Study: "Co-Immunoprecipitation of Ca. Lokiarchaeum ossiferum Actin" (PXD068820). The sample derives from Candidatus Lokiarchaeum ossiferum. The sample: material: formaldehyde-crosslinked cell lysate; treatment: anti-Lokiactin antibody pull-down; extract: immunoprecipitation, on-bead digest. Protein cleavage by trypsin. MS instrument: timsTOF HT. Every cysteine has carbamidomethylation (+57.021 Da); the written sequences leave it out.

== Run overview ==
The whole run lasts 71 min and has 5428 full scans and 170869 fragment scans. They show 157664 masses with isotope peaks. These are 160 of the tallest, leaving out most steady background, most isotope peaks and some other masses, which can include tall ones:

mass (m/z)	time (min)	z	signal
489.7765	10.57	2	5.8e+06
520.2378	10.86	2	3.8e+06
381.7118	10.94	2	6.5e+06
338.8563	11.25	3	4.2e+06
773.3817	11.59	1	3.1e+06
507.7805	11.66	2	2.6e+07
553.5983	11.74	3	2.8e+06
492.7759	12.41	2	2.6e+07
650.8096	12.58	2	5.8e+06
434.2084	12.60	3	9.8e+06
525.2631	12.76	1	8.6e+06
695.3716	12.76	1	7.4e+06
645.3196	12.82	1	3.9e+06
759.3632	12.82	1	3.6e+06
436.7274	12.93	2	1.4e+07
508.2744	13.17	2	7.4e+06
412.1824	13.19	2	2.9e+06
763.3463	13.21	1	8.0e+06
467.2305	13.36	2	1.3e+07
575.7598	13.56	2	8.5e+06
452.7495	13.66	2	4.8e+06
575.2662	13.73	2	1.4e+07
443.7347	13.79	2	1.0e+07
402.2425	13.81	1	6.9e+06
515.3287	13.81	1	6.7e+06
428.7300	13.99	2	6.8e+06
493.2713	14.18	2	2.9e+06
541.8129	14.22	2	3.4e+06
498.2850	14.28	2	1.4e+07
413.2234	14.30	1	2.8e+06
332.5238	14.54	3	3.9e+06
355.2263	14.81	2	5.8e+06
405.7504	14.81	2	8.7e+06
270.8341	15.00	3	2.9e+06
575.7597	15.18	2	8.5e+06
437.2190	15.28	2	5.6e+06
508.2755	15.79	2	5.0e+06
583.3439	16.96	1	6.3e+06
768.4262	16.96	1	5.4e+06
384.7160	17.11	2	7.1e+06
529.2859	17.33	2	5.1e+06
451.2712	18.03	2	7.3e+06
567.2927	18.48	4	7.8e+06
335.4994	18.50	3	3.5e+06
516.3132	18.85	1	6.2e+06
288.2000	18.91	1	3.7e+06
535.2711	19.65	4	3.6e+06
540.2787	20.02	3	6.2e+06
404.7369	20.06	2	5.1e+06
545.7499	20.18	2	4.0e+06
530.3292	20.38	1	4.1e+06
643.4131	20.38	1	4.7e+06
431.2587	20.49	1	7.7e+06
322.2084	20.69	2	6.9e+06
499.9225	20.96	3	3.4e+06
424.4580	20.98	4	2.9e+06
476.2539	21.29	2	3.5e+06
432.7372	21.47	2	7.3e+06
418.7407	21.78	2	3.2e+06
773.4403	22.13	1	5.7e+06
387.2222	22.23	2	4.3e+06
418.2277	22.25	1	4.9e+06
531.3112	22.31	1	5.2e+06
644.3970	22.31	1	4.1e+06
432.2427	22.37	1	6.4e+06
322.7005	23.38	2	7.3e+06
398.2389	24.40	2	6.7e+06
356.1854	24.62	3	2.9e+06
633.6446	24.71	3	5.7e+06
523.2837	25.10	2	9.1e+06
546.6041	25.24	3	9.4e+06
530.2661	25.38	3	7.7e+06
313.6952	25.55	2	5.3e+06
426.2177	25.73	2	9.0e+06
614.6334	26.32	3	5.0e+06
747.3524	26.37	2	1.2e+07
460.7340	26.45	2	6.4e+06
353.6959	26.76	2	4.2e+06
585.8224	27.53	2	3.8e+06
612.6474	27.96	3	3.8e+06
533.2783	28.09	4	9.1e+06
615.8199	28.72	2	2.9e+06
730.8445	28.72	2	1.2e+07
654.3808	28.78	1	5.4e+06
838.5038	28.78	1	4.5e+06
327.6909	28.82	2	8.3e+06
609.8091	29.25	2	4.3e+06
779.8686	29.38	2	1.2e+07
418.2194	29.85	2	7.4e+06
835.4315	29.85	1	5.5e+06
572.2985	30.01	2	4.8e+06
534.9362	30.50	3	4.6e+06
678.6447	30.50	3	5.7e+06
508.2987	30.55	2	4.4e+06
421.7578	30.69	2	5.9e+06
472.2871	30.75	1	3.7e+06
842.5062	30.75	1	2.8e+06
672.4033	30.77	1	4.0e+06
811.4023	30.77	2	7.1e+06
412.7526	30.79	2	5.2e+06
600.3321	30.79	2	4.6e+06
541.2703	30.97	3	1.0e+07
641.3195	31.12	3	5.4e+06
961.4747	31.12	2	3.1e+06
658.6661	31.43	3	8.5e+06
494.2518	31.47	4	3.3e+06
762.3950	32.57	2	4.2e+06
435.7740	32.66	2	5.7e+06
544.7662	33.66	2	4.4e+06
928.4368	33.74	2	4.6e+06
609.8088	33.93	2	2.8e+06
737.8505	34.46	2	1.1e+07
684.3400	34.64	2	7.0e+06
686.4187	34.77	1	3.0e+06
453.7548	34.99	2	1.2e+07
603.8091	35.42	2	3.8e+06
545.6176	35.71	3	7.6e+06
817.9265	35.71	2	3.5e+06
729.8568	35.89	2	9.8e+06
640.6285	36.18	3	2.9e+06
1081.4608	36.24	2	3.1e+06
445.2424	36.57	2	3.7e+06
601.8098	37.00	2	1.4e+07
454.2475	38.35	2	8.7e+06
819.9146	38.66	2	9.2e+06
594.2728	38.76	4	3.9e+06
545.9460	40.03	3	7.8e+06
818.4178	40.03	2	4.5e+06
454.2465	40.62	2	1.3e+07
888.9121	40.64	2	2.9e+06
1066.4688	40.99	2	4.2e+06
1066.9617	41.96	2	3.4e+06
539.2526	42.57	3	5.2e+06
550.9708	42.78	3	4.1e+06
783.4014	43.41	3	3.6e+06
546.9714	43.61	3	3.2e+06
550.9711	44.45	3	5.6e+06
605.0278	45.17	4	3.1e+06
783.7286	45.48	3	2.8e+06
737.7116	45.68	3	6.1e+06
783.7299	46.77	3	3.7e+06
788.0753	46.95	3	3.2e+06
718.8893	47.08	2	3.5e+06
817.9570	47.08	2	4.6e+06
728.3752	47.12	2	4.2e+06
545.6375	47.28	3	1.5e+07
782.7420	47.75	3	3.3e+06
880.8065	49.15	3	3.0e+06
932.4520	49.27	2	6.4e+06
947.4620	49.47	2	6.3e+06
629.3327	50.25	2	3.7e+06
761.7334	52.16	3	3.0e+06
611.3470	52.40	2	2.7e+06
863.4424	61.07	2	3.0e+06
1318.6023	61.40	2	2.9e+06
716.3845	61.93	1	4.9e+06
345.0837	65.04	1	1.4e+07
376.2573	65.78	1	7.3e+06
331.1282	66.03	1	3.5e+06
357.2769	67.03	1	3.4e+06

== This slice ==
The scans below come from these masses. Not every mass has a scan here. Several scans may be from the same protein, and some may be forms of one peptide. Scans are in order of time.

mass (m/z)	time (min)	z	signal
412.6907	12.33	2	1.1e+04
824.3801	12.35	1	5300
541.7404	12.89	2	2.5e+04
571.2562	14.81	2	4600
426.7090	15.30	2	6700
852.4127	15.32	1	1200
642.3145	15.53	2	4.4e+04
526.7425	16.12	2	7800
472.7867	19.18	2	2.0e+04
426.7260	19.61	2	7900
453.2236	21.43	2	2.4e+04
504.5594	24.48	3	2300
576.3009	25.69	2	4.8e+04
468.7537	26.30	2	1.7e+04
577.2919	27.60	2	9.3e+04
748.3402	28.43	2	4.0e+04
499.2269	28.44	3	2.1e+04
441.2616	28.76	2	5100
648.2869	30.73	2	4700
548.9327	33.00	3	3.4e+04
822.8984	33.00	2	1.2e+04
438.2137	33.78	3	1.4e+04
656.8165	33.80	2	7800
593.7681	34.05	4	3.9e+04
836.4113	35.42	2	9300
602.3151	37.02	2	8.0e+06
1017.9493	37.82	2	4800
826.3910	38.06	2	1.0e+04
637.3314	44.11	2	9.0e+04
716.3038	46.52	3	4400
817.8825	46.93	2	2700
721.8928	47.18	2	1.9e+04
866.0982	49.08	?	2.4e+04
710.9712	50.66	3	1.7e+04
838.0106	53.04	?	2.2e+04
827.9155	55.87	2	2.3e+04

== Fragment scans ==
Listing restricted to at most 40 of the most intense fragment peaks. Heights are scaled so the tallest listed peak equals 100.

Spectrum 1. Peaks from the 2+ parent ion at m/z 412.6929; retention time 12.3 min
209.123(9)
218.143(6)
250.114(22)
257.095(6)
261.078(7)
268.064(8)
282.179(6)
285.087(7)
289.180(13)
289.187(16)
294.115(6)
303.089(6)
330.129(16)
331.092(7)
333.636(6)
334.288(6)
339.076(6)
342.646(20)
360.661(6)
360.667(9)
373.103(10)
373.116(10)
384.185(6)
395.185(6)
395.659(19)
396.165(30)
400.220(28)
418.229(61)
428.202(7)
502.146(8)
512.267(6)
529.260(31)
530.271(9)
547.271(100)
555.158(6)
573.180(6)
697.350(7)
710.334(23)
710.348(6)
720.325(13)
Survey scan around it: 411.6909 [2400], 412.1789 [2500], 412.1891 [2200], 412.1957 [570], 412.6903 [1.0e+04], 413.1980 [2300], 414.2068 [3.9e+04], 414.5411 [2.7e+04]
Sequence: NYEEAAK 85%; else something unlisted 15%
Source protein: Tetratricopeptide repeat protein (NEF87_002794, A0ABY6HSM3)
Ions assigned:
* 289.187 = y3+
* 418.229 = y4+
* 547.271 = y5+
* 710.334 = y6+
* 400.220 = y4-H2O+
* 529.260 = y5-H2O+
* 250.114 = a2+
* 330.129 = internal-EEA

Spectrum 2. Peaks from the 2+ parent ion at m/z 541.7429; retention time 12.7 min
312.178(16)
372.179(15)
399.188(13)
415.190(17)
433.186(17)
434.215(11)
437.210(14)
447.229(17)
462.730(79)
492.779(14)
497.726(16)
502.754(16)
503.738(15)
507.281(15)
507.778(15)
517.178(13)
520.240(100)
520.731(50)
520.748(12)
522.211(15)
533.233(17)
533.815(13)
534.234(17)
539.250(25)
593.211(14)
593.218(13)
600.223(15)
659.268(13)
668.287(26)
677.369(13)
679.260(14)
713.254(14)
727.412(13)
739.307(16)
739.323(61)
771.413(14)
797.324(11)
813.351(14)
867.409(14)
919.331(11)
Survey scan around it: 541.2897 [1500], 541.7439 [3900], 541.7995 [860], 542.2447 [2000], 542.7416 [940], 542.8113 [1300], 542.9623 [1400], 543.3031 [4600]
Sequence: REEENDYK 45%; else something unlisted 55%
Source protein: Chaperone protein HtpG (NEF87_004719, A0ABY6I159), if the peptide is right
Ions assigned:
* 539.250 = y4+
* 668.287 = y5+
* 797.324 = y6+
* 415.190 = b3+
* 522.211 = y4-NH3+
* 919.331 = b7-NH3+
* 533.233 = parent-NH3++

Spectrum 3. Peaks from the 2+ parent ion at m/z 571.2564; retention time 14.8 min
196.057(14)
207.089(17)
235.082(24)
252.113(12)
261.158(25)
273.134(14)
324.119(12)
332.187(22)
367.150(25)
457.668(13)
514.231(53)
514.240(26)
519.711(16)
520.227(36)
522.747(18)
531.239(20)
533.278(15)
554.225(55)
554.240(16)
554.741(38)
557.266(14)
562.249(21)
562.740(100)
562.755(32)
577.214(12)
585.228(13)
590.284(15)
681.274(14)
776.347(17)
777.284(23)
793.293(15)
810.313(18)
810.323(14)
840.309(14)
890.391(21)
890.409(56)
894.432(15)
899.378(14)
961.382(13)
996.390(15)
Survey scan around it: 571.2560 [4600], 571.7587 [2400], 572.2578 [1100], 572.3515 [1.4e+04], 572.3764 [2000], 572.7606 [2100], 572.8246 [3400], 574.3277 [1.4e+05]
Sequence: NHNWEEANK 99%
Source protein: Tetratricopeptide repeat protein (NEF87_002794, A0ABY6HSM3)
Ions assigned:
* 261.158 = y2+
* 332.187 = y3+
* 590.284 = y5+
* 776.347 = y6+
* 890.409 = y7+
* 514.231 = y8++
* 252.113 = b2+
* 681.274 = b5+
* 810.313 = b6+
* 235.082 = b2-NH3+
* 793.293 = b6-NH3+
* 562.249 = parent-H2O++
* 562.740 = parent-NH3++

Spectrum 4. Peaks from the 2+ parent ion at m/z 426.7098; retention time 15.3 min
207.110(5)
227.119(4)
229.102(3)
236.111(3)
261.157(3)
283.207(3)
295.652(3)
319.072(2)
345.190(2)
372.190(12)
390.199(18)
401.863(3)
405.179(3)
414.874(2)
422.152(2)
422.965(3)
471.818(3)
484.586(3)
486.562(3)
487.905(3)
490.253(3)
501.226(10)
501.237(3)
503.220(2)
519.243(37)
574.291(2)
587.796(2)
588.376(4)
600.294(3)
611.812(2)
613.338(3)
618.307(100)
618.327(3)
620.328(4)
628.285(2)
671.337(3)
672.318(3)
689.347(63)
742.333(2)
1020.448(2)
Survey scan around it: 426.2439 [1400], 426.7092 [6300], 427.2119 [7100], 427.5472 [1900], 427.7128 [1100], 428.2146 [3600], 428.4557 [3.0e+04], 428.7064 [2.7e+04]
Sequence: YAVEENK 99%
Source protein: Tetratricopeptide repeat protein (NEF87_002794, A0ABY6HSM3)
Ions assigned:
* 261.157 = y2+
* 390.199 = y3+
* 519.243 = y4+
* 618.307 = y5+
* 689.347 = y6+
* 372.190 = y3-H2O+
* 501.226 = y4-H2O+
* 600.294 = y5-H2O+
* 671.337 = y6-H2O+
* 672.318 = y6-NH3+
* 207.110 = a2+

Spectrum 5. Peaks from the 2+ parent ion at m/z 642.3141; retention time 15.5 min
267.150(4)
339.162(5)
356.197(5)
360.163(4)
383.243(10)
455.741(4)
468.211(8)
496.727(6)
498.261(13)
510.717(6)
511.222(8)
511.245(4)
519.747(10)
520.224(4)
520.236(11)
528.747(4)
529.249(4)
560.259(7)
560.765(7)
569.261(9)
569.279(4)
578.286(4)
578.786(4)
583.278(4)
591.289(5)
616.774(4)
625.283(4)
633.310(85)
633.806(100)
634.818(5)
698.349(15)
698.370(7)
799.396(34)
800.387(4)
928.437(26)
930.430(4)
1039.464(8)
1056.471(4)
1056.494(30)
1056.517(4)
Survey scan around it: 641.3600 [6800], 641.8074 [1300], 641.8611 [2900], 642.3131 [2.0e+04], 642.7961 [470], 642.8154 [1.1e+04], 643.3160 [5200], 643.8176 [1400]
Sequence: QVQETAEDHVK 99%
Source protein: Tetratricopeptide repeat protein (NEF87_002794, A0ABY6HSM3)
Ions assigned:
* 383.243 = y3+
* 498.261 = y4+
* 698.349 = y6+
* 799.396 = y7+
* 928.437 = y8+
* 1056.494 = y9+
* 528.747 = y9++
* 578.286 = y10++
* 356.197 = b3+
* 569.261 = b10++
* 1039.464 = y9-NH3+
* 519.747 = y9-H2O++
* 520.236 = y9-NH3++
* 569.279 = y10-H2O++
* 339.162 = b3-NH3+
* 468.211 = b4-NH3+
* 510.717 = b9-H2O++
* 511.222 = b9-NH3++
* 560.259 = b10-H2O++
* 633.310 = parent-H2O++
* 633.806 = parent-NH3++
* 529.249 = y9++ isotope
* 560.765 = b10-H2O++ isotope
* 578.786 = y10++ isotope

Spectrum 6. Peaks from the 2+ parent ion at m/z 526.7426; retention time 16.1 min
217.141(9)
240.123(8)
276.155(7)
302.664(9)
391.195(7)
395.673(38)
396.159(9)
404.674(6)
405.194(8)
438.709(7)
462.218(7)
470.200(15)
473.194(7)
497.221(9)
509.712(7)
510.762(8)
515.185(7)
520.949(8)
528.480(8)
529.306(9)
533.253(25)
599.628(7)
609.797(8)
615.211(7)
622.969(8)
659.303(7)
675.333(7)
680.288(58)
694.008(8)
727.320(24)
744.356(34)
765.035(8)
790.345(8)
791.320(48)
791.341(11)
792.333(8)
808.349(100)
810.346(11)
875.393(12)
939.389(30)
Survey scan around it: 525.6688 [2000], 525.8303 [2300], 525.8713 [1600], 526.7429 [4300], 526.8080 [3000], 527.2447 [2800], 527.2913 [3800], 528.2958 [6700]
Sequence: LMQM(+15.99)AGEEK 99%
Source protein: Tetratricopeptide repeat protein (NEF87_002794, A0ABY6HSM3)
Ions assigned:
* 276.155 = y2+
* 405.194 = y3+
* 462.218 = y4+
* 533.253 = y5+
* 680.288 = y6+
* 808.349 = y7+
* 404.674 = y7++
* 939.389 = y8+
* 470.200 = y8++
* 790.345 = y7-H2O+
* 791.320 = y7-NH3+
* 395.673 = y7-H2O++
* 396.159 = y7-NH3++
* 875.393 = y8-CH4SO+
* 217.141 = a2+

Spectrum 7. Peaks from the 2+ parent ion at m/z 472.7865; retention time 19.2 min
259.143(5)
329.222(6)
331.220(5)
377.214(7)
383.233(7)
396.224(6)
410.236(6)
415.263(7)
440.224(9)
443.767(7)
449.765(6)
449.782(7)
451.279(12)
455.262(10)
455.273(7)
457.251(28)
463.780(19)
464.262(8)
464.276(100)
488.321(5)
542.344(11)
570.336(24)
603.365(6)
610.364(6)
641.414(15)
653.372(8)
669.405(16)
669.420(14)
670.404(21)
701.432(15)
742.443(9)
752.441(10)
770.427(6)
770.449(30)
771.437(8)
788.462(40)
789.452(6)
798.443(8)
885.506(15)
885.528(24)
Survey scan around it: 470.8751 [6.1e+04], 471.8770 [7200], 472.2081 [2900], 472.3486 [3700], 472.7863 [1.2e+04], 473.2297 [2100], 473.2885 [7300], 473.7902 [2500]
Sequence: RSVNIVTR 99%
Source protein: Tetratricopeptide repeat protein (NEF87_002794, A0ABY6HSM3)
Ions assigned:
* 488.321 = y4+
* 701.432 = y6+
* 788.462 = y7+
* 457.251 = b4+
* 570.336 = b5+
* 669.405 = b6+
* 770.449 = b7+
* 259.143 = y2-NH3+
* 771.437 = y7-NH3+
* 440.224 = b4-NH3+
* 752.441 = b7-H2O+
* 377.214 = b7-NH3++
* 542.344 = a5+
* 641.414 = a6+
* 463.780 = parent-H2O++
* 464.276 = parent-NH3++

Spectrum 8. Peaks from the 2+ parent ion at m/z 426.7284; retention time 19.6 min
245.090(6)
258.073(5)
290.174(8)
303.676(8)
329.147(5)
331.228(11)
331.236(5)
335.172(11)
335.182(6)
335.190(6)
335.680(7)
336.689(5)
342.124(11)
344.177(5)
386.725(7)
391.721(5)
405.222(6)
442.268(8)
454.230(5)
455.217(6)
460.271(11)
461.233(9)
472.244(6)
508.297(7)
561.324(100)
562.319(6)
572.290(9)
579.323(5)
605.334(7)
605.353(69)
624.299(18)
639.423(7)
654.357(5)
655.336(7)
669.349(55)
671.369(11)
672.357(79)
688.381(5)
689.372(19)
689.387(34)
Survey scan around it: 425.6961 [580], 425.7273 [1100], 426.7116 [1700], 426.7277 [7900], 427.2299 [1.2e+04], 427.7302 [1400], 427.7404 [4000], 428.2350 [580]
Sequence: YQTEAIK 40%; else QYTEAIK 35%; else something unlisted 25%
Ions assigned, assuming the first:
* 331.236 = y3+
* 460.271 = y4+
* 561.324 = y5+
* 689.387 = y6+
* 442.268 = y4-H2O+
* 671.369 = y6-H2O+
* 672.357 = y6-NH3+

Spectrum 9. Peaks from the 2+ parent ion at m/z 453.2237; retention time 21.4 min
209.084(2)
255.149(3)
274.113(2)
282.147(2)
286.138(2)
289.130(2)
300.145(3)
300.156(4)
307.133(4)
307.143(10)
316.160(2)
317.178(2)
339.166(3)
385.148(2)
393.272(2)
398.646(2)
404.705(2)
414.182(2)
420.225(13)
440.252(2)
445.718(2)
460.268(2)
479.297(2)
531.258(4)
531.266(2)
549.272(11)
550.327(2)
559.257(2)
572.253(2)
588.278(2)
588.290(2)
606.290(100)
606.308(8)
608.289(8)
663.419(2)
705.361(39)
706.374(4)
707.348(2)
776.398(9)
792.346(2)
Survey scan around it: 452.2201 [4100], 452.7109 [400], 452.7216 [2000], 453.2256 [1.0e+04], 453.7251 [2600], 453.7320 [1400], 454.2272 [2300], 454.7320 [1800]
Sequence: EAVGELCK 99%
Source protein: Solute-binding protein family 5 domain-containing protein (NEF87_002286, A0ABY6HR69)
Ions assigned:
* 307.143 = y2+
* 420.225 = y3+
* 549.272 = y4+
* 606.290 = y5+
* 705.361 = y6+
* 776.398 = y7+
* 300.156 = b3+
* 531.258 = y4-H2O+
* 588.278 = y5-H2O+
* 282.147 = b3-H2O+
* 339.166 = b4-H2O+
* 286.138 = internal-VGE

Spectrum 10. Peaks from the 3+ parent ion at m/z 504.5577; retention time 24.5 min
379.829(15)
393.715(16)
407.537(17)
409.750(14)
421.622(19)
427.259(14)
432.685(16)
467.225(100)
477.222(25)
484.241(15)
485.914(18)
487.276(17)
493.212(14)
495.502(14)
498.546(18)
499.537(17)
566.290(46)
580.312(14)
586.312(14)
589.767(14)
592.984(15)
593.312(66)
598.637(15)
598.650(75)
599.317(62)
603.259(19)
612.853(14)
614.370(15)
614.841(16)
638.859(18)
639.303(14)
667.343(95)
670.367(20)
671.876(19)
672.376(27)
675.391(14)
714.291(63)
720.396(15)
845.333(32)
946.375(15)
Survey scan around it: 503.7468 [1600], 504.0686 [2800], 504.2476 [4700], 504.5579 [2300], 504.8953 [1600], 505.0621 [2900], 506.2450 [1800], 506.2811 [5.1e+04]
Sequence: SM(+15.99)VHDQMTVYER 99%
Source protein: Tetratricopeptide repeat protein (NEF87_002794, A0ABY6HSM3)
Ions assigned:
* 467.225 = y3+
* 566.290 = y4+
* 667.343 = y5+
* 589.767 = y9++
* 639.303 = y10++
* 714.291 = b6+
* 845.333 = b7+
* 946.375 = b8+

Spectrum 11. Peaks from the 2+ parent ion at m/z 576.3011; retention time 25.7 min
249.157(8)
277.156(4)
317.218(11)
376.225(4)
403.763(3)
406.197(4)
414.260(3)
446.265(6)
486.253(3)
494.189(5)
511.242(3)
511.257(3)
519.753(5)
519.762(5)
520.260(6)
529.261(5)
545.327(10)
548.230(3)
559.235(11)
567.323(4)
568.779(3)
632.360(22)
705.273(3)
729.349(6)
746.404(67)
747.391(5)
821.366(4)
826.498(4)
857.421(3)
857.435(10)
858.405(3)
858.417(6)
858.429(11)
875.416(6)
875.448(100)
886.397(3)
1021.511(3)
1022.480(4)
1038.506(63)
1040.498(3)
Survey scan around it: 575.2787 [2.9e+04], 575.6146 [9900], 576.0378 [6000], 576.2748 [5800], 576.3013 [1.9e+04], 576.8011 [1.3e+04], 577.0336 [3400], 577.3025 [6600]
Sequence: IYENSVEVAK 99%
Source protein: Tetratricopeptide repeat protein (NEF87_002794, A0ABY6HSM3)
Ions assigned:
* 317.218 = y3+
* 446.265 = y4+
* 545.327 = y5+
* 632.360 = y6+
* 746.404 = y7+
* 875.448 = y8+
* 1038.506 = y9+
* 519.762 = y9++
* 277.156 = b2+
* 406.197 = b3+
* 857.435 = y8-H2O+
* 858.417 = y8-NH3+
* 511.242 = y9-NH3++
* 249.157 = a2+
* 494.189 = internal-YENS
* 520.260 = y9++ isotope

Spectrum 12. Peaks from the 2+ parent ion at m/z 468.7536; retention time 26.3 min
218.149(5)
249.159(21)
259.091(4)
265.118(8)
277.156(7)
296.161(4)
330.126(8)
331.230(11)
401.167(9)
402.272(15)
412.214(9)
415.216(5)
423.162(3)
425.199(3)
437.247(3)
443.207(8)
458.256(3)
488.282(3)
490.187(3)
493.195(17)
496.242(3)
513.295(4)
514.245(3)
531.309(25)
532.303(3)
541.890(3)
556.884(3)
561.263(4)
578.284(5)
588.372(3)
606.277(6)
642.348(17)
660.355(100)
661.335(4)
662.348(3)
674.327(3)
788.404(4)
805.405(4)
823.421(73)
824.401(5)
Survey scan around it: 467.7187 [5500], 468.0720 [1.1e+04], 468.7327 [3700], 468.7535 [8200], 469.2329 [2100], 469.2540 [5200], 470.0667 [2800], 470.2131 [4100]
Sequence: LYEEAIAK 99%
Source protein: Tetratricopeptide repeat protein (NEF87_002794, A0ABY6HSM3)
Ions assigned:
* 218.149 = y2+
* 331.230 = y3+
* 402.272 = y4+
* 531.309 = y5+
* 660.355 = y6+
* 823.421 = y7+
* 412.214 = y7++
* 277.156 = b2+
* 606.277 = b5+
* 513.295 = y5-H2O+
* 642.348 = y6-H2O+
* 805.405 = y7-H2O+
* 249.159 = a2+
* 578.284 = a5+
* 259.091 = internal-EE
* 493.195 = internal-YEEA

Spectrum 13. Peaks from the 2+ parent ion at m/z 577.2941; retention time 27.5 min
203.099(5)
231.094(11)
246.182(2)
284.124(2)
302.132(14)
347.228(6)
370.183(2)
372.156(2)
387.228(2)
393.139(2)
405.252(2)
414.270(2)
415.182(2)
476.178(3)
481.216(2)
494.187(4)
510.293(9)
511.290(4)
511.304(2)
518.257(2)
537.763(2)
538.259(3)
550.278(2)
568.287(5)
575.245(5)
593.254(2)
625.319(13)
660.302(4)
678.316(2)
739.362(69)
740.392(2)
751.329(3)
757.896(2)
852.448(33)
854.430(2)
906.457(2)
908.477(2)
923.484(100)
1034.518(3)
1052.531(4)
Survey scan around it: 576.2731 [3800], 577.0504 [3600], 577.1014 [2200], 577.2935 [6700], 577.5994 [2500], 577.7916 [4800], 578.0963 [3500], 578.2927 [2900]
Sequence: TEAINDYTVK 99%
Source protein: Solute-binding protein family 5 domain-containing protein (NEF87_002286, A0ABY6HR69)
Ions assigned:
* 246.182 = y2+
* 347.228 = y3+
* 510.293 = y4+
* 625.319 = y5+
* 739.362 = y6+
* 370.183 = y6++
* 852.448 = y7+
* 923.484 = y8+
* 1052.531 = y9+
* 231.094 = b2+
* 302.132 = b3+
* 906.457 = y8-NH3+
* 1034.518 = y9-H2O+
* 518.257 = y9-NH3++
* 284.124 = b3-H2O+
* 203.099 = a2+
* 568.287 = parent-H2O++
* 393.139 = internal-NDY
* 494.187 = internal-NDYT

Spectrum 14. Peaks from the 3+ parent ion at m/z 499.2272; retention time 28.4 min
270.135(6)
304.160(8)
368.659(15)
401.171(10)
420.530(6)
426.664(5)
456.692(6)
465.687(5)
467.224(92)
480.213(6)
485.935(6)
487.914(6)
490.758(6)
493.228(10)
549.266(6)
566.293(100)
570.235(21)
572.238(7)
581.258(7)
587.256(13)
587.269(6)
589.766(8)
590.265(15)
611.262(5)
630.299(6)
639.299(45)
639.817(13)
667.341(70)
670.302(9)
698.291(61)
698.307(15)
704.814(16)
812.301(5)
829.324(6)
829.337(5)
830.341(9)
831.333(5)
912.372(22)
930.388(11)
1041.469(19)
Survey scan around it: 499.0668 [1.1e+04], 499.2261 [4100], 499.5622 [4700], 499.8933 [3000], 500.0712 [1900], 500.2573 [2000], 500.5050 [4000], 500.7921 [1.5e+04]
Against scan 10, the neutral mass is about 15.99 Da lighter. Shared peaks include scan 10's y3+, y4+, y5+, y9++ and y10++. Shifted by that mass: that scan's b6+ to 698.291, b7+ to 829.337, b8+ to 930.388.
Sequence: SMVHDQMTVYER 99%
Source protein: Tetratricopeptide repeat protein (NEF87_002794, A0ABY6HSM3)
Ions assigned:
* 304.160 = y2+
* 467.224 = y3+
* 566.293 = y4+
* 667.341 = y5+
* 1041.469 = y8+
* 589.766 = y9++
* 639.299 = y10++
* 704.814 = y11++
* 570.235 = b5+
* 698.291 = b6+
* 829.337 = b7+
* 930.388 = b8+
* 465.687 = b8++
* 549.266 = y4-NH3+
* 581.258 = y9-NH3++
* 630.299 = y10-H2O++
* 812.301 = b7-NH3+
* 912.372 = b8-H2O+
* 456.692 = b8-H2O++
* 670.302 = a6+
* 493.228 = parent-H2O+++

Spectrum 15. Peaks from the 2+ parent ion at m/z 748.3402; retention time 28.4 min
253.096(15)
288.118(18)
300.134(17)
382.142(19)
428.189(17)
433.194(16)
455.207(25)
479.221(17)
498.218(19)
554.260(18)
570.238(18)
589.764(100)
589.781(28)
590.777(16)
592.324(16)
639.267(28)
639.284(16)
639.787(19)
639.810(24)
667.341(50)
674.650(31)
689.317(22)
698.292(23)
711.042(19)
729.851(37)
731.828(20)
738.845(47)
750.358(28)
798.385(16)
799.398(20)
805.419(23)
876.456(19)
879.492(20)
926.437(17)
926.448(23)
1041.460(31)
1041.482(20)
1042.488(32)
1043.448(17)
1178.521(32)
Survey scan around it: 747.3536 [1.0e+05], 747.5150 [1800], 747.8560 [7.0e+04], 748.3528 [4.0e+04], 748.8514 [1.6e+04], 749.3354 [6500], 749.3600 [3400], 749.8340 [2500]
Same neutral mass as scan 14, at another charge and at about the same time. Recurring here: that scan's b5+, b6+, y5+, y8+ and y9++.
Sequence: SMVHDQMTVYER 90%
Source protein: Tetratricopeptide repeat protein (NEF87_002794, A0ABY6HSM3)
Ions assigned:
* 667.341 = y5+
* 798.385 = y6+
* 926.437 = y7+
* 1041.460 = y8+
* 1178.521 = y9+
* 589.764 = y9++
* 455.207 = b4+
* 570.238 = b5+
* 698.292 = b6+
* 300.134 = b3-H2O+

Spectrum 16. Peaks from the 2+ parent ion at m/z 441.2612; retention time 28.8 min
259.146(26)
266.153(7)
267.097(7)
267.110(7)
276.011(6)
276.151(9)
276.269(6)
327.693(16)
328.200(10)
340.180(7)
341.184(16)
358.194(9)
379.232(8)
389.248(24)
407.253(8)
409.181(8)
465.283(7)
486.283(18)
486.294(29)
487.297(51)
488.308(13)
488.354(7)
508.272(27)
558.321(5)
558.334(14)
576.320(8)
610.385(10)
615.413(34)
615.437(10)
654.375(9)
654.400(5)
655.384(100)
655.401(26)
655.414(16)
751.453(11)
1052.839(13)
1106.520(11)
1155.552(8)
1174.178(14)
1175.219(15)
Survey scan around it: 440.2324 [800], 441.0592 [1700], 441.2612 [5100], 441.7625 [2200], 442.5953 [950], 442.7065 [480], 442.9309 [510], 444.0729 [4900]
Sequence: no reliable match

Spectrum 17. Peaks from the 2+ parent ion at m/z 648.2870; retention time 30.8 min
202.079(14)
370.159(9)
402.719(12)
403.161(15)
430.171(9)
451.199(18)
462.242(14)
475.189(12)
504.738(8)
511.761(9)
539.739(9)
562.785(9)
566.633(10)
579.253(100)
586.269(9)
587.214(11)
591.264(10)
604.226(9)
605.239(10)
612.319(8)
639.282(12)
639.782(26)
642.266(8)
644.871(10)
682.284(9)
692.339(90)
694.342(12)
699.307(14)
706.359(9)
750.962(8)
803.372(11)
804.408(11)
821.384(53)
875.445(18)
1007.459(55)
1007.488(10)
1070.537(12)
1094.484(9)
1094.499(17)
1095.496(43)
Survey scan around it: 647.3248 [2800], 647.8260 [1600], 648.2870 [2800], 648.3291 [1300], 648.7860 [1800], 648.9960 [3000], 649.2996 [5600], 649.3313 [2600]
Sequence: NSSWELGASCGK 99%
Source protein: 50S ribosomal protein L30e (NEF87_001571, A0ABY6HRV4)
Ions assigned:
* 451.199 = y4+
* 579.253 = y6+
* 692.339 = y7+
* 821.384 = y8+
* 1007.459 = y9+
* 1094.499 = y10+
* 591.264 = y11++
* 202.079 = b2+
* 475.189 = b4+
* 604.226 = b5+
* 803.372 = y8-H2O+
* 587.214 = b5-NH3+
* 699.307 = b6-H2O+
* 639.282 = parent-H2O++
* 639.782 = parent-NH3++
* 403.161 = internal-SWE

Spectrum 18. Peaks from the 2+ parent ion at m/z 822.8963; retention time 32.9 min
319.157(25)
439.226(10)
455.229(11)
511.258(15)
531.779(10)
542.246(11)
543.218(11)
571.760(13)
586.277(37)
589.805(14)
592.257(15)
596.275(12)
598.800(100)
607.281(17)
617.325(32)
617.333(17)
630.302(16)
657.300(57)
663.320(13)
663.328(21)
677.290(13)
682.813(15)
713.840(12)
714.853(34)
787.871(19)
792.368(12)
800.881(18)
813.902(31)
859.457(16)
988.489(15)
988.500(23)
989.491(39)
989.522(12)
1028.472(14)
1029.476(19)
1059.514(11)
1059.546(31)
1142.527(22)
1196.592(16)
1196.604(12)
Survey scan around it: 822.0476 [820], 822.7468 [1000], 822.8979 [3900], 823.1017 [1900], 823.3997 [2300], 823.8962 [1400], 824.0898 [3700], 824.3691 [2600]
Sequence: AFTEHAEEINALGDK 99%
Source protein: Tetratricopeptide repeat protein (NEF87_002794, A0ABY6HSM3)
Ions assigned:
* 319.157 = y3+
* 617.325 = y6+
* 859.457 = y8+
* 988.489 = y9+
* 1059.546 = y10+
* 1196.592 = y11+
* 598.800 = y11++
* 663.320 = y12++
* 713.840 = y13++
* 657.300 = b6+
* 1028.472 = b9+
* 1142.527 = b10+
* 571.760 = b10++
* 607.281 = b11++
* 589.805 = y11-H2O++
* 813.902 = parent-H2O++

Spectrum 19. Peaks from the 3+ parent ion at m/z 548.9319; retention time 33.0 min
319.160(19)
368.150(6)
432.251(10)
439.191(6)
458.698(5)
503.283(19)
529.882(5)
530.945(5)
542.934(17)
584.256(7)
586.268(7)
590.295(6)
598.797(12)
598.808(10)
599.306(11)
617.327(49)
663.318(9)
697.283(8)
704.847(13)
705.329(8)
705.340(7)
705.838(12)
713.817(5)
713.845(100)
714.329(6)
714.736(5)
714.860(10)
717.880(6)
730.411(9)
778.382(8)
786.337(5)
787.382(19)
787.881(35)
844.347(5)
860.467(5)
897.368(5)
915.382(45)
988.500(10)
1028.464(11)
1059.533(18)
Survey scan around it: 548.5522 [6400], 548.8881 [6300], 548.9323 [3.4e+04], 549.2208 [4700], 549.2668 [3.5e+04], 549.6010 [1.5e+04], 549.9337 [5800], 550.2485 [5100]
The same neutral mass as scan 18, at another charge and at about the same time. Recurring here: that scan's b9+, y3+, y6+, y9+, y10+, y11++, y12++ and y13++.
Sequence: AFTEHAEEINALGDK 99%
Source protein: Tetratricopeptide repeat protein (NEF87_002794, A0ABY6HSM3)
Ions assigned:
* 319.160 = y3+
* 432.251 = y4+
* 503.283 = y5+
* 617.327 = y6+
* 730.411 = y7+
* 988.500 = y9+
* 1059.533 = y10+
* 598.797 = y11++
* 663.318 = y12++
* 713.845 = y13++
* 787.382 = y14++
* 586.268 = b5+
* 786.337 = b7+
* 915.382 = b8+
* 1028.464 = b9+
* 599.306 = y6-H2O+
* 590.295 = y11-NH3++
* 704.847 = y13-H2O++
* 705.329 = y13-NH3++
* 778.382 = y14-H2O++
* 897.368 = b8-H2O+
* 542.934 = parent-H2O+++
* 439.191 = internal-TEHA
* 787.881 = y14++ isotope

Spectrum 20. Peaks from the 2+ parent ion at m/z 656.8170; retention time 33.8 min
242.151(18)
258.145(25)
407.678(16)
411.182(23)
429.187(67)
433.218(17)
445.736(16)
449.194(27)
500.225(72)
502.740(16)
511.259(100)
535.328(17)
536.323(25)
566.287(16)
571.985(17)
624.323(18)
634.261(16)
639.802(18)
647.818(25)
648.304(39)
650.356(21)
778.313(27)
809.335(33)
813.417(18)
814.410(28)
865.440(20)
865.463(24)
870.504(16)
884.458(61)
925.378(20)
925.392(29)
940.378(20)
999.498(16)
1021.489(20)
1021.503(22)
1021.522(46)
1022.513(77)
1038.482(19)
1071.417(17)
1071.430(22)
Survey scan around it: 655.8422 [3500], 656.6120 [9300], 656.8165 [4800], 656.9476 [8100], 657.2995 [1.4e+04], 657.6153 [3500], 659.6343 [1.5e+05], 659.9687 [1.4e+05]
Sequence: YQHAYDFLQK 99%
Source protein: Tetratricopeptide repeat protein (NEF87_002794, A0ABY6HSM3)
Ions assigned:
* 535.328 = y4+
* 650.356 = y5+
* 813.417 = y6+
* 884.458 = y7+
* 1021.503 = y8+
* 511.259 = y8++
* 429.187 = b3+
* 500.225 = b4+
* 778.313 = b6+
* 925.378 = b7+
* 1038.482 = b8+
* 258.145 = y2-NH3+
* 502.740 = y8-NH3++
* 566.287 = y9-H2O++
* 411.182 = b3-H2O+
* 647.818 = parent-H2O++
* 648.304 = parent-NH3++
* 242.151 = internal-LQ

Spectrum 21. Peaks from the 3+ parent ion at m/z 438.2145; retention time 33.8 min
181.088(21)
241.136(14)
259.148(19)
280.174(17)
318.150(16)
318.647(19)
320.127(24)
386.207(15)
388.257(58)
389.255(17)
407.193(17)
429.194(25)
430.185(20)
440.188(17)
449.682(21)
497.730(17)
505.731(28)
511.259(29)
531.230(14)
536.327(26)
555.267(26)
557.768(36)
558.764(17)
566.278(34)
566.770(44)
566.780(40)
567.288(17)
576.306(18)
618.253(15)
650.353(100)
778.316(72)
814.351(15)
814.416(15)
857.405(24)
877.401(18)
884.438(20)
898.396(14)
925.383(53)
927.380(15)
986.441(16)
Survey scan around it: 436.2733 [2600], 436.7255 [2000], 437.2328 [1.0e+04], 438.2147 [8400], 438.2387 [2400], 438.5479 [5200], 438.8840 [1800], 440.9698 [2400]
Same neutral mass as scan 20, in a different charge state and at about the same time. Shared peaks include scan 20's b3+, b6+, b7+, y5+ and y8++.
Sequence: YQHAYDFLQK 99%
Source protein: Tetratricopeptide repeat protein (NEF87_002794, A0ABY6HSM3)
Ions assigned:
* 388.257 = y3+
* 650.353 = y5+
* 884.438 = y7+
* 511.259 = y8++
* 429.194 = b3+
* 778.316 = b6+
* 925.383 = b7+
* 566.278 = y9-H2O++
* 566.770 = y9-NH3++
* 566.780 = y9-H2O++ isotope

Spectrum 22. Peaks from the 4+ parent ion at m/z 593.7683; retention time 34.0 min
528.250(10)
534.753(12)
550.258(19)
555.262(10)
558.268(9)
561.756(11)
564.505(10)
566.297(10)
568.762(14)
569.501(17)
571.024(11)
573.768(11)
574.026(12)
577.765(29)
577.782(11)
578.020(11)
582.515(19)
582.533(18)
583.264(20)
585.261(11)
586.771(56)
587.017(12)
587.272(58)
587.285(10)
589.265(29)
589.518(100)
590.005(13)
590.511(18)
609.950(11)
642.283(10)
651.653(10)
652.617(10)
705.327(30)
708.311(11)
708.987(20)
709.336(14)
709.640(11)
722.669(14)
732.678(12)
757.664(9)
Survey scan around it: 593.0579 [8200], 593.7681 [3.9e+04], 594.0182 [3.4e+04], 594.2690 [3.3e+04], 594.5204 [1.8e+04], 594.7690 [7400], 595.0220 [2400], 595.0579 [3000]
Sequence: unassigned

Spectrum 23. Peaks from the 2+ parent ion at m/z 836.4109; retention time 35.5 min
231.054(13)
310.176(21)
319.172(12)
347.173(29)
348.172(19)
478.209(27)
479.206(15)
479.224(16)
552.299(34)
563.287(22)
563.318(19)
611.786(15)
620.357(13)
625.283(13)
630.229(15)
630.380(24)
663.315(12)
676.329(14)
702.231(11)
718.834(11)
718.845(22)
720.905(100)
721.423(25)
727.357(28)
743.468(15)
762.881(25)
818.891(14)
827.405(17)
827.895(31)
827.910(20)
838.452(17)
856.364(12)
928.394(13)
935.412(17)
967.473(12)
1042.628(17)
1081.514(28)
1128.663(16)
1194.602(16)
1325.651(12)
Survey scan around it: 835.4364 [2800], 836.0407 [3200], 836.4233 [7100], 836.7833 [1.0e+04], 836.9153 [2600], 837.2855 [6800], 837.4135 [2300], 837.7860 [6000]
Sequence: FAQMINDKGDELYK 99%
Source protein: Tetratricopeptide repeat protein (NEF87_002794, A0ABY6HSM3)
Ions assigned:
* 310.176 = y2+
* 552.299 = y4+
* 967.473 = y8+
* 1081.514 = y9+
* 1194.602 = y10+
* 1325.651 = y11+
* 663.315 = y11++
* 727.357 = y12++
* 762.881 = y13++
* 347.173 = b3+
* 478.209 = b4+
* 625.283 = b11++
* 718.845 = y12-NH3++
* 319.172 = a3+
* 827.405 = parent-H2O++
* 827.895 = parent-NH3++
* 827.910 = parent-H2O++ isotope

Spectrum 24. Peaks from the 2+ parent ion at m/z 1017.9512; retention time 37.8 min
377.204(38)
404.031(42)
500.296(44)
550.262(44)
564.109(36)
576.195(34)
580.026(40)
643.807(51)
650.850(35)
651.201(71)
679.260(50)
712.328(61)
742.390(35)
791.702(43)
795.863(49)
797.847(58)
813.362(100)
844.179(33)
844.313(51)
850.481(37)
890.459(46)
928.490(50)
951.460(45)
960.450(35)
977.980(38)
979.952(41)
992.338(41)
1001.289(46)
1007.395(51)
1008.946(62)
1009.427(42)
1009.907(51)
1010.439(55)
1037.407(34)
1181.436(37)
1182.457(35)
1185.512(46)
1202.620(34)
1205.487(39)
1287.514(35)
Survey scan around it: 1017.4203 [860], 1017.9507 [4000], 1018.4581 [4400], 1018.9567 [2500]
Sequence: QVLDADVIDDQDTDDETK 60%; else something unlisted 40%
Source protein: Chaperone protein HtpG (NEF87_004719, A0ABY6I159), if the peptide is right
Ions assigned:
* 377.204 = y3+
* 1181.436 = y10+
* 951.460 = b9-H2O+
* 1008.946 = parent-H2O++
* 1009.427 = parent-NH3++

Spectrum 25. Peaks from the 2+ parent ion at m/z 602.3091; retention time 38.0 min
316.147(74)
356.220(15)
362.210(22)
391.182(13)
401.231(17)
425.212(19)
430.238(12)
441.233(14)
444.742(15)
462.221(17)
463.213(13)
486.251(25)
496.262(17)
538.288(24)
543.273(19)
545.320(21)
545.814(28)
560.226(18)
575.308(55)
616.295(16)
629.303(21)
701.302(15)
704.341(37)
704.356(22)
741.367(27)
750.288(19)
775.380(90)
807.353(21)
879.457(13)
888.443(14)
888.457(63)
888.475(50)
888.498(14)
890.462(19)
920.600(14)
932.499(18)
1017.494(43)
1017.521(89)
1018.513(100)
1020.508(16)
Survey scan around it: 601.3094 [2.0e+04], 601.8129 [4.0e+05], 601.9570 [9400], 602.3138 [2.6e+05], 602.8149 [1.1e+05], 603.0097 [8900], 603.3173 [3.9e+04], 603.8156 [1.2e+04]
Sequence: SVELAEIAEDK 99%
Source protein: Tetratricopeptide repeat protein (NEF87_002794, A0ABY6HSM3)
Ions assigned:
* 391.182 = y3+
* 462.221 = y4+
* 575.308 = y5+
* 704.341 = y6+
* 775.380 = y7+
* 888.475 = y8+
* 444.742 = y8++
* 1017.521 = y9+
* 316.147 = b3+
* 629.303 = b6+

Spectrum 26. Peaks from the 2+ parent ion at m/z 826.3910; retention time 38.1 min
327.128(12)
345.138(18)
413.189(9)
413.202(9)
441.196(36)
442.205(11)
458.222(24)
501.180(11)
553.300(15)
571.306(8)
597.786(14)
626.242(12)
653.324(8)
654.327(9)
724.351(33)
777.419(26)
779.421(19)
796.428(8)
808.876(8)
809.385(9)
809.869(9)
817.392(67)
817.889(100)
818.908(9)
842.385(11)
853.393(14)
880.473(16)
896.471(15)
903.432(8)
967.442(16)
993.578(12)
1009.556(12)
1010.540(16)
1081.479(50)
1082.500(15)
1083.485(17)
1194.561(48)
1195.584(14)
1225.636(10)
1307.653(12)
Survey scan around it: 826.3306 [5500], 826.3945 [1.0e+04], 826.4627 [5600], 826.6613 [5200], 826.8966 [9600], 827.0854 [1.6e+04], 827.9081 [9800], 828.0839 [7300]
Sequence: QSEILNNEADDLYK 99%
Source protein: Tetratricopeptide repeat protein (NEF87_002794, A0ABY6HSM3)
Ions assigned:
* 653.324 = y5+
* 724.351 = y6+
* 853.393 = y7+
* 967.442 = y8+
* 1081.479 = y9+
* 1194.561 = y10+
* 597.786 = y10++
* 1307.653 = y11+
* 654.327 = y11++
* 345.138 = b3+
* 458.222 = b4+
* 571.306 = b5+
* 327.128 = b3-H2O+
* 441.196 = b4-NH3+
* 553.300 = b5-H2O+
* 817.392 = parent-H2O++
* 817.889 = parent-NH3++

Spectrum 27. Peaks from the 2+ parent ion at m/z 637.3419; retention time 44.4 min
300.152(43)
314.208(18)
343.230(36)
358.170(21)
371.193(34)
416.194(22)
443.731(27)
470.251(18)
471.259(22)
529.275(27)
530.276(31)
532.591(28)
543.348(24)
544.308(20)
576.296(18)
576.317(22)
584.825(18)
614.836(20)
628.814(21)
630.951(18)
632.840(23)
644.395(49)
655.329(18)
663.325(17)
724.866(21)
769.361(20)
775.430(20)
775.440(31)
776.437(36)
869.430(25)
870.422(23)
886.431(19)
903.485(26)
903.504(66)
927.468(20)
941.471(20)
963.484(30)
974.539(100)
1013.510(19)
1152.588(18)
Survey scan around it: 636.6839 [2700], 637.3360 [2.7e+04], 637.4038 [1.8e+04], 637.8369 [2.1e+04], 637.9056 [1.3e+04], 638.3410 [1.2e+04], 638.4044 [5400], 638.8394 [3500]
Sequence: GELAQMTSIVPK 90%; else GEIAQMTSIVPK 10%
Source protein: Solute-binding protein family 5 domain-containing protein (NEF87_002286, A0ABY6HR69)
Ions assigned, assuming the first:
* 343.230 = y3+
* 543.348 = y5+
* 644.395 = y6+
* 775.440 = y7+
* 903.504 = y8+
* 974.539 = y9+
* 544.308 = y10++
* 300.152 = b3+
* 371.193 = b4+
* 443.731 = y8-NH3++
* 1013.510 = b10-NH3+

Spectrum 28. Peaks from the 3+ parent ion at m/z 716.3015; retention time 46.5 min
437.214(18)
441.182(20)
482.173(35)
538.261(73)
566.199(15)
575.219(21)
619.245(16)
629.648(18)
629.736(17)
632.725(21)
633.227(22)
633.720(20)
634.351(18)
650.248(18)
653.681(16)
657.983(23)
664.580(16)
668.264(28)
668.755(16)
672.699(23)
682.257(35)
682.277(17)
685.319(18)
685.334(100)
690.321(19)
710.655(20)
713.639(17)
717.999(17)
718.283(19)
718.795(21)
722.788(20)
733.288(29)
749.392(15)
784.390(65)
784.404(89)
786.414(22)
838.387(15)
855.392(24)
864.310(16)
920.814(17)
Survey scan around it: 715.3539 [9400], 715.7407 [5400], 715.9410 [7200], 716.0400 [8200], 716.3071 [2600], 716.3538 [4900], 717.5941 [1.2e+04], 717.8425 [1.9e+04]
Sequence: FHDGEEM(+15.99)TADDVVFTFDR 90%
Source protein: Solute-binding protein family 5 domain-containing protein (NEF87_002286, A0ABY6HR69)
Ions assigned:
* 437.214 = y3+
* 538.261 = y4+
* 685.334 = y5+
* 784.404 = y6+
* 482.173 = b8++
* 575.219 = b10++
* 632.725 = b11++
* 682.257 = b12++
* 566.199 = b10-H2O++
* 722.788 = b13-H2O++
* 633.227 = b11++ isotope

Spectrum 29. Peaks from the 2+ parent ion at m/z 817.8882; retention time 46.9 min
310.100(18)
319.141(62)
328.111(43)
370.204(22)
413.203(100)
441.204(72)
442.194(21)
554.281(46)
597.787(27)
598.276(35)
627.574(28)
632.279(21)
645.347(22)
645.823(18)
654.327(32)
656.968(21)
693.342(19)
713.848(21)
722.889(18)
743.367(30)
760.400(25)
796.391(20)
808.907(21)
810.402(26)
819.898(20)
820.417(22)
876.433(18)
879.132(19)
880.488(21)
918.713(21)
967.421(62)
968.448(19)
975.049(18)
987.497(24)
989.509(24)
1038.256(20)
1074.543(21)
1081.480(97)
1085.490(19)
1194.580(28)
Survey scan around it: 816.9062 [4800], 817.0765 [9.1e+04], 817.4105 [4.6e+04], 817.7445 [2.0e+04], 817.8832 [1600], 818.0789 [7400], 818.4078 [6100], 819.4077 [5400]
Against scan 26, the neutral mass is about 17.01 Da lighter. Recurring here: that scan's y8+, y9+, y10+, y10++ and y11++.
Sequence: (-17.03)-QSEILNNEADDLYK 90%
Source protein: Tetratricopeptide repeat protein (NEF87_002794, A0ABY6HSM3)
Ions assigned:
* 967.421 = y8+
* 1081.480 = y9+
* 1194.580 = y10+
* 597.787 = y10++
* 654.327 = y11++
* 328.111 = b3+
* 441.204 = b4+
* 554.281 = b5+
* 645.823 = y11-NH3++
* 310.100 = b3-H2O+
* 413.203 = a4+

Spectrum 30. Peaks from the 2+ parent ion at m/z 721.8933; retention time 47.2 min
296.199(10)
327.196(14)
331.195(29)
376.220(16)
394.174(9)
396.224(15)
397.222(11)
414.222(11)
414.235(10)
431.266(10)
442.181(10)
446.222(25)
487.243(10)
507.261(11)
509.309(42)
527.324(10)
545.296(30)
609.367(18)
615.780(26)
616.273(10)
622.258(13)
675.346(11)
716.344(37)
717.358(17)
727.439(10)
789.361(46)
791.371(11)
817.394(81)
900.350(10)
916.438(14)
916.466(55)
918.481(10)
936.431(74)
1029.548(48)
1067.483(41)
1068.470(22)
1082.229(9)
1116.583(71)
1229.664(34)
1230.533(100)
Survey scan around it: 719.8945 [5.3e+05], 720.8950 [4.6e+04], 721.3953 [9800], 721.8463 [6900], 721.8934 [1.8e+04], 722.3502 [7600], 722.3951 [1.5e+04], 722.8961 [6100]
Sequence: NVLSIVTPEVDEK 99%
Source protein: Tetratricopeptide repeat protein (NEF87_002794, A0ABY6HSM3)
Ions assigned:
* 716.344 = y6+
* 817.394 = y7+
* 916.466 = y8+
* 1029.548 = y9+
* 1116.583 = y10+
* 1229.664 = y11+
* 414.235 = b4+
* 527.324 = b5+
* 727.439 = b7+
* 396.224 = b4-H2O+
* 509.309 = b5-H2O+
* 609.367 = b6-NH3+
Likely also present: IVYMFDEVDPSK, 2+, precursor 721.85. Ions: y4+ 446.222, b4+ 507.261, y5+ 545.296, y7+ 789.361, y8+ 936.431, y10+ 1230.533

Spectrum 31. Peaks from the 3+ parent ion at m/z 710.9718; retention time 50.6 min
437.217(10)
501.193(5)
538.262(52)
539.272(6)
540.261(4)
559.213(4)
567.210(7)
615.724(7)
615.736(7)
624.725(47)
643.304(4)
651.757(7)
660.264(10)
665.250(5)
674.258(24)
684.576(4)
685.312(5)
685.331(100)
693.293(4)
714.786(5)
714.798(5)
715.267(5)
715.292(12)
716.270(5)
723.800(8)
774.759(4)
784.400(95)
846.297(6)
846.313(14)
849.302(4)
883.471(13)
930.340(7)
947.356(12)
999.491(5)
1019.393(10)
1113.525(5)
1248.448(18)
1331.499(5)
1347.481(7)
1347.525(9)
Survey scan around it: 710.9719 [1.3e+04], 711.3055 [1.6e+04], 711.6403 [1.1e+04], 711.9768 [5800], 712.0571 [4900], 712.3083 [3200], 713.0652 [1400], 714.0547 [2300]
Relative to scan 28, the neutral mass is about 15.99 Da lighter. The peaks in common include that scan's y3+, y4+, y5+ and y6+. Shifted by that mass, divided by the ion's charge: that scan's b11++ to 624.725, b12++ to 674.258.
Sequence: FHDGEEMTADDVVFTFDR 99%
Source protein: Solute-binding protein family 5 domain-containing protein (NEF87_002286, A0ABY6HR69)
Ions assigned:
* 437.217 = y3+
* 538.262 = y4+
* 685.331 = y5+
* 784.400 = y6+
* 883.471 = y7+
* 1113.525 = y9+
* 643.304 = y11++
* 715.267 = b6+
* 846.313 = b7+
* 947.356 = b8+
* 567.210 = b10++
* 1248.448 = b11+
* 624.725 = b11++
* 1347.525 = b12+
* 674.258 = b12++
* 723.800 = b13++
* 615.724 = b11-H2O++
* 665.250 = b12-H2O++
* 714.786 = b13-H2O++

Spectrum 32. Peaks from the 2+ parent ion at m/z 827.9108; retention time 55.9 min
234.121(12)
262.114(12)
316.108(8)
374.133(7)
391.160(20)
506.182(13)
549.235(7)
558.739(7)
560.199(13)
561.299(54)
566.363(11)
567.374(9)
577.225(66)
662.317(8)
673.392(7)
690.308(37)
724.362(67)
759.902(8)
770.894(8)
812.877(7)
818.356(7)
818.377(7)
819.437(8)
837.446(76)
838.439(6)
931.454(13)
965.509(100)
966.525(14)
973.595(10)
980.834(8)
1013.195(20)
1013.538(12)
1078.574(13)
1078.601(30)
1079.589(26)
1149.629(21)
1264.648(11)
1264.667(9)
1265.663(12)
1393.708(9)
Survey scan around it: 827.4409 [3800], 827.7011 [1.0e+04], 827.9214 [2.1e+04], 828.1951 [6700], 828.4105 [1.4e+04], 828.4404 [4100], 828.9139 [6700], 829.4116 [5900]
Sequence: NFEDAIQLYSEAVR 99%
Source protein: Tetratricopeptide repeat protein (NEF87_002794, A0ABY6HSM3)
Ions assigned:
* 561.299 = y5+
* 724.362 = y6+
* 837.446 = y7+
* 965.509 = y8+
* 1078.601 = y9+
* 1149.629 = y10+
* 1264.648 = y11+
* 1393.708 = y12+
* 770.894 = y13++
* 262.114 = b2+
* 391.160 = b3+
* 506.182 = b4+
* 577.225 = b5+
* 690.308 = b6+
* 818.377 = b7+
* 931.454 = b8+
* 819.437 = y7-H2O+
* 374.133 = b3-NH3+
* 560.199 = b5-NH3+
* 234.121 = a2+
* 662.317 = a6+

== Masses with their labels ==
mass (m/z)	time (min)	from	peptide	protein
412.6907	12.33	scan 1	NYEEAAK	Tetratricopeptide repeat protein (A0ABY6HSM3)
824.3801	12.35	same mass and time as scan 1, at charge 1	NYEEAAK	Tetratricopeptide repeat protein (A0ABY6HSM3)
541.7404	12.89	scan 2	REEENDYK (only a guess)	Chaperone protein HtpG (A0ABY6I159), if the peptide is right
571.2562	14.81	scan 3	NHNWEEANK	Tetratricopeptide repeat protein (A0ABY6HSM3)
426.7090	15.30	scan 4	YAVEENK	Tetratricopeptide repeat protein (A0ABY6HSM3)
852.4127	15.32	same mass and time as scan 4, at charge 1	YAVEENK	Tetratricopeptide repeat protein (A0ABY6HSM3)
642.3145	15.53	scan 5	QVQETAEDHVK	Tetratricopeptide repeat protein (A0ABY6HSM3)
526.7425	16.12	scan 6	LMQM(+15.99)AGEEK	Tetratricopeptide repeat protein (A0ABY6HSM3)
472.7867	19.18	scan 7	RSVNIVTR	Tetratricopeptide repeat protein (A0ABY6HSM3)
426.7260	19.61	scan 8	YQTEAIK (only a guess)	-
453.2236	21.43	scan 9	EAVGELCK	Solute-binding protein family 5 domain-containing protein (A0ABY6HR69)
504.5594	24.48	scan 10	SM(+15.99)VHDQMTVYER	Tetratricopeptide repeat protein (A0ABY6HSM3)
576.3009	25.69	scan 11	IYENSVEVAK	Tetratricopeptide repeat protein (A0ABY6HSM3)
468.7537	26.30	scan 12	LYEEAIAK	Tetratricopeptide repeat protein (A0ABY6HSM3)
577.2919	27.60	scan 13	TEAINDYTVK	Solute-binding protein family 5 domain-containing protein (A0ABY6HR69)
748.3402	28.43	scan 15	SMVHDQMTVYER	Tetratricopeptide repeat protein (A0ABY6HSM3)
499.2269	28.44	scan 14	SMVHDQMTVYER	Tetratricopeptide repeat protein (A0ABY6HSM3)
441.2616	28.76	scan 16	unassigned	-
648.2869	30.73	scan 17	NSSWELGASCGK	50S ribosomal protein L30e (A0ABY6HRV4)
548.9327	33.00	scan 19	AFTEHAEEINALGDK	Tetratricopeptide repeat protein (A0ABY6HSM3)
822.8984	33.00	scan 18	AFTEHAEEINALGDK	Tetratricopeptide repeat protein (A0ABY6HSM3)
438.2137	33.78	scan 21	YQHAYDFLQK	Tetratricopeptide repeat protein (A0ABY6HSM3)
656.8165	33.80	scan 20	YQHAYDFLQK	Tetratricopeptide repeat protein (A0ABY6HSM3)
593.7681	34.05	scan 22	unassigned	-
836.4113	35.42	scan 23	FAQMINDKGDELYK	Tetratricopeptide repeat protein (A0ABY6HSM3)
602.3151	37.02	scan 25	SVELAEIAEDK	Tetratricopeptide repeat protein (A0ABY6HSM3)
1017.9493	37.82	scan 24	QVLDADVIDDQDTDDETK (uncertain)	Chaperone protein HtpG (A0ABY6I159), if the peptide is right
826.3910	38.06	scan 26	QSEILNNEADDLYK	Tetratricopeptide repeat protein (A0ABY6HSM3)
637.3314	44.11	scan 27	GELAQMTSIVPK	Solute-binding protein family 5 domain-containing protein (A0ABY6HR69)
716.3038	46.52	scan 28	FHDGEEM(+15.99)TADDVVFTFDR	Solute-binding protein family 5 domain-containing protein (A0ABY6HR69)
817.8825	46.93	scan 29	(-17.03)-QSEILNNEADDLYK	Tetratricopeptide repeat protein (A0ABY6HSM3)
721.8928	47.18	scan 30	NVLSIVTPEVDEK	Tetratricopeptide repeat protein (A0ABY6HSM3)
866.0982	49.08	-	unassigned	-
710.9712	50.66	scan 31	FHDGEEMTADDVVFTFDR	Solute-binding protein family 5 domain-containing protein (A0ABY6HR69)
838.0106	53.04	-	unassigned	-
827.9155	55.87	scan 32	NFEDAIQLYSEAVR	Tetratricopeptide repeat protein (A0ABY6HSM3)

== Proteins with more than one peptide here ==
- Scans 1, 3, 4, 5, 6, 7, 10, 11, 12, 14, 15, 18, 19, 20, 21, 23, 25, 26, 29, 30 and 32: 16 peptides of Tetratricopeptide repeat protein (NEF87_002794, A0ABY6HSM3). These scans cover residues 38-46, 62-75, 78-95, 122-141, 145-157, 161-172, 189-202, 223-237, 281-294, 297-313, 335-341, 361-368 and 416-426 of its 445 residues.
- Scans 9, 13, 27, 28 and 31: 4 peptides of Solute-binding protein family 5 domain-containing protein (NEF87_002286, A0ABY6HR69). These scans cover residues 114-131, 165-174, 334-345 and 414-421 of its 590 residues.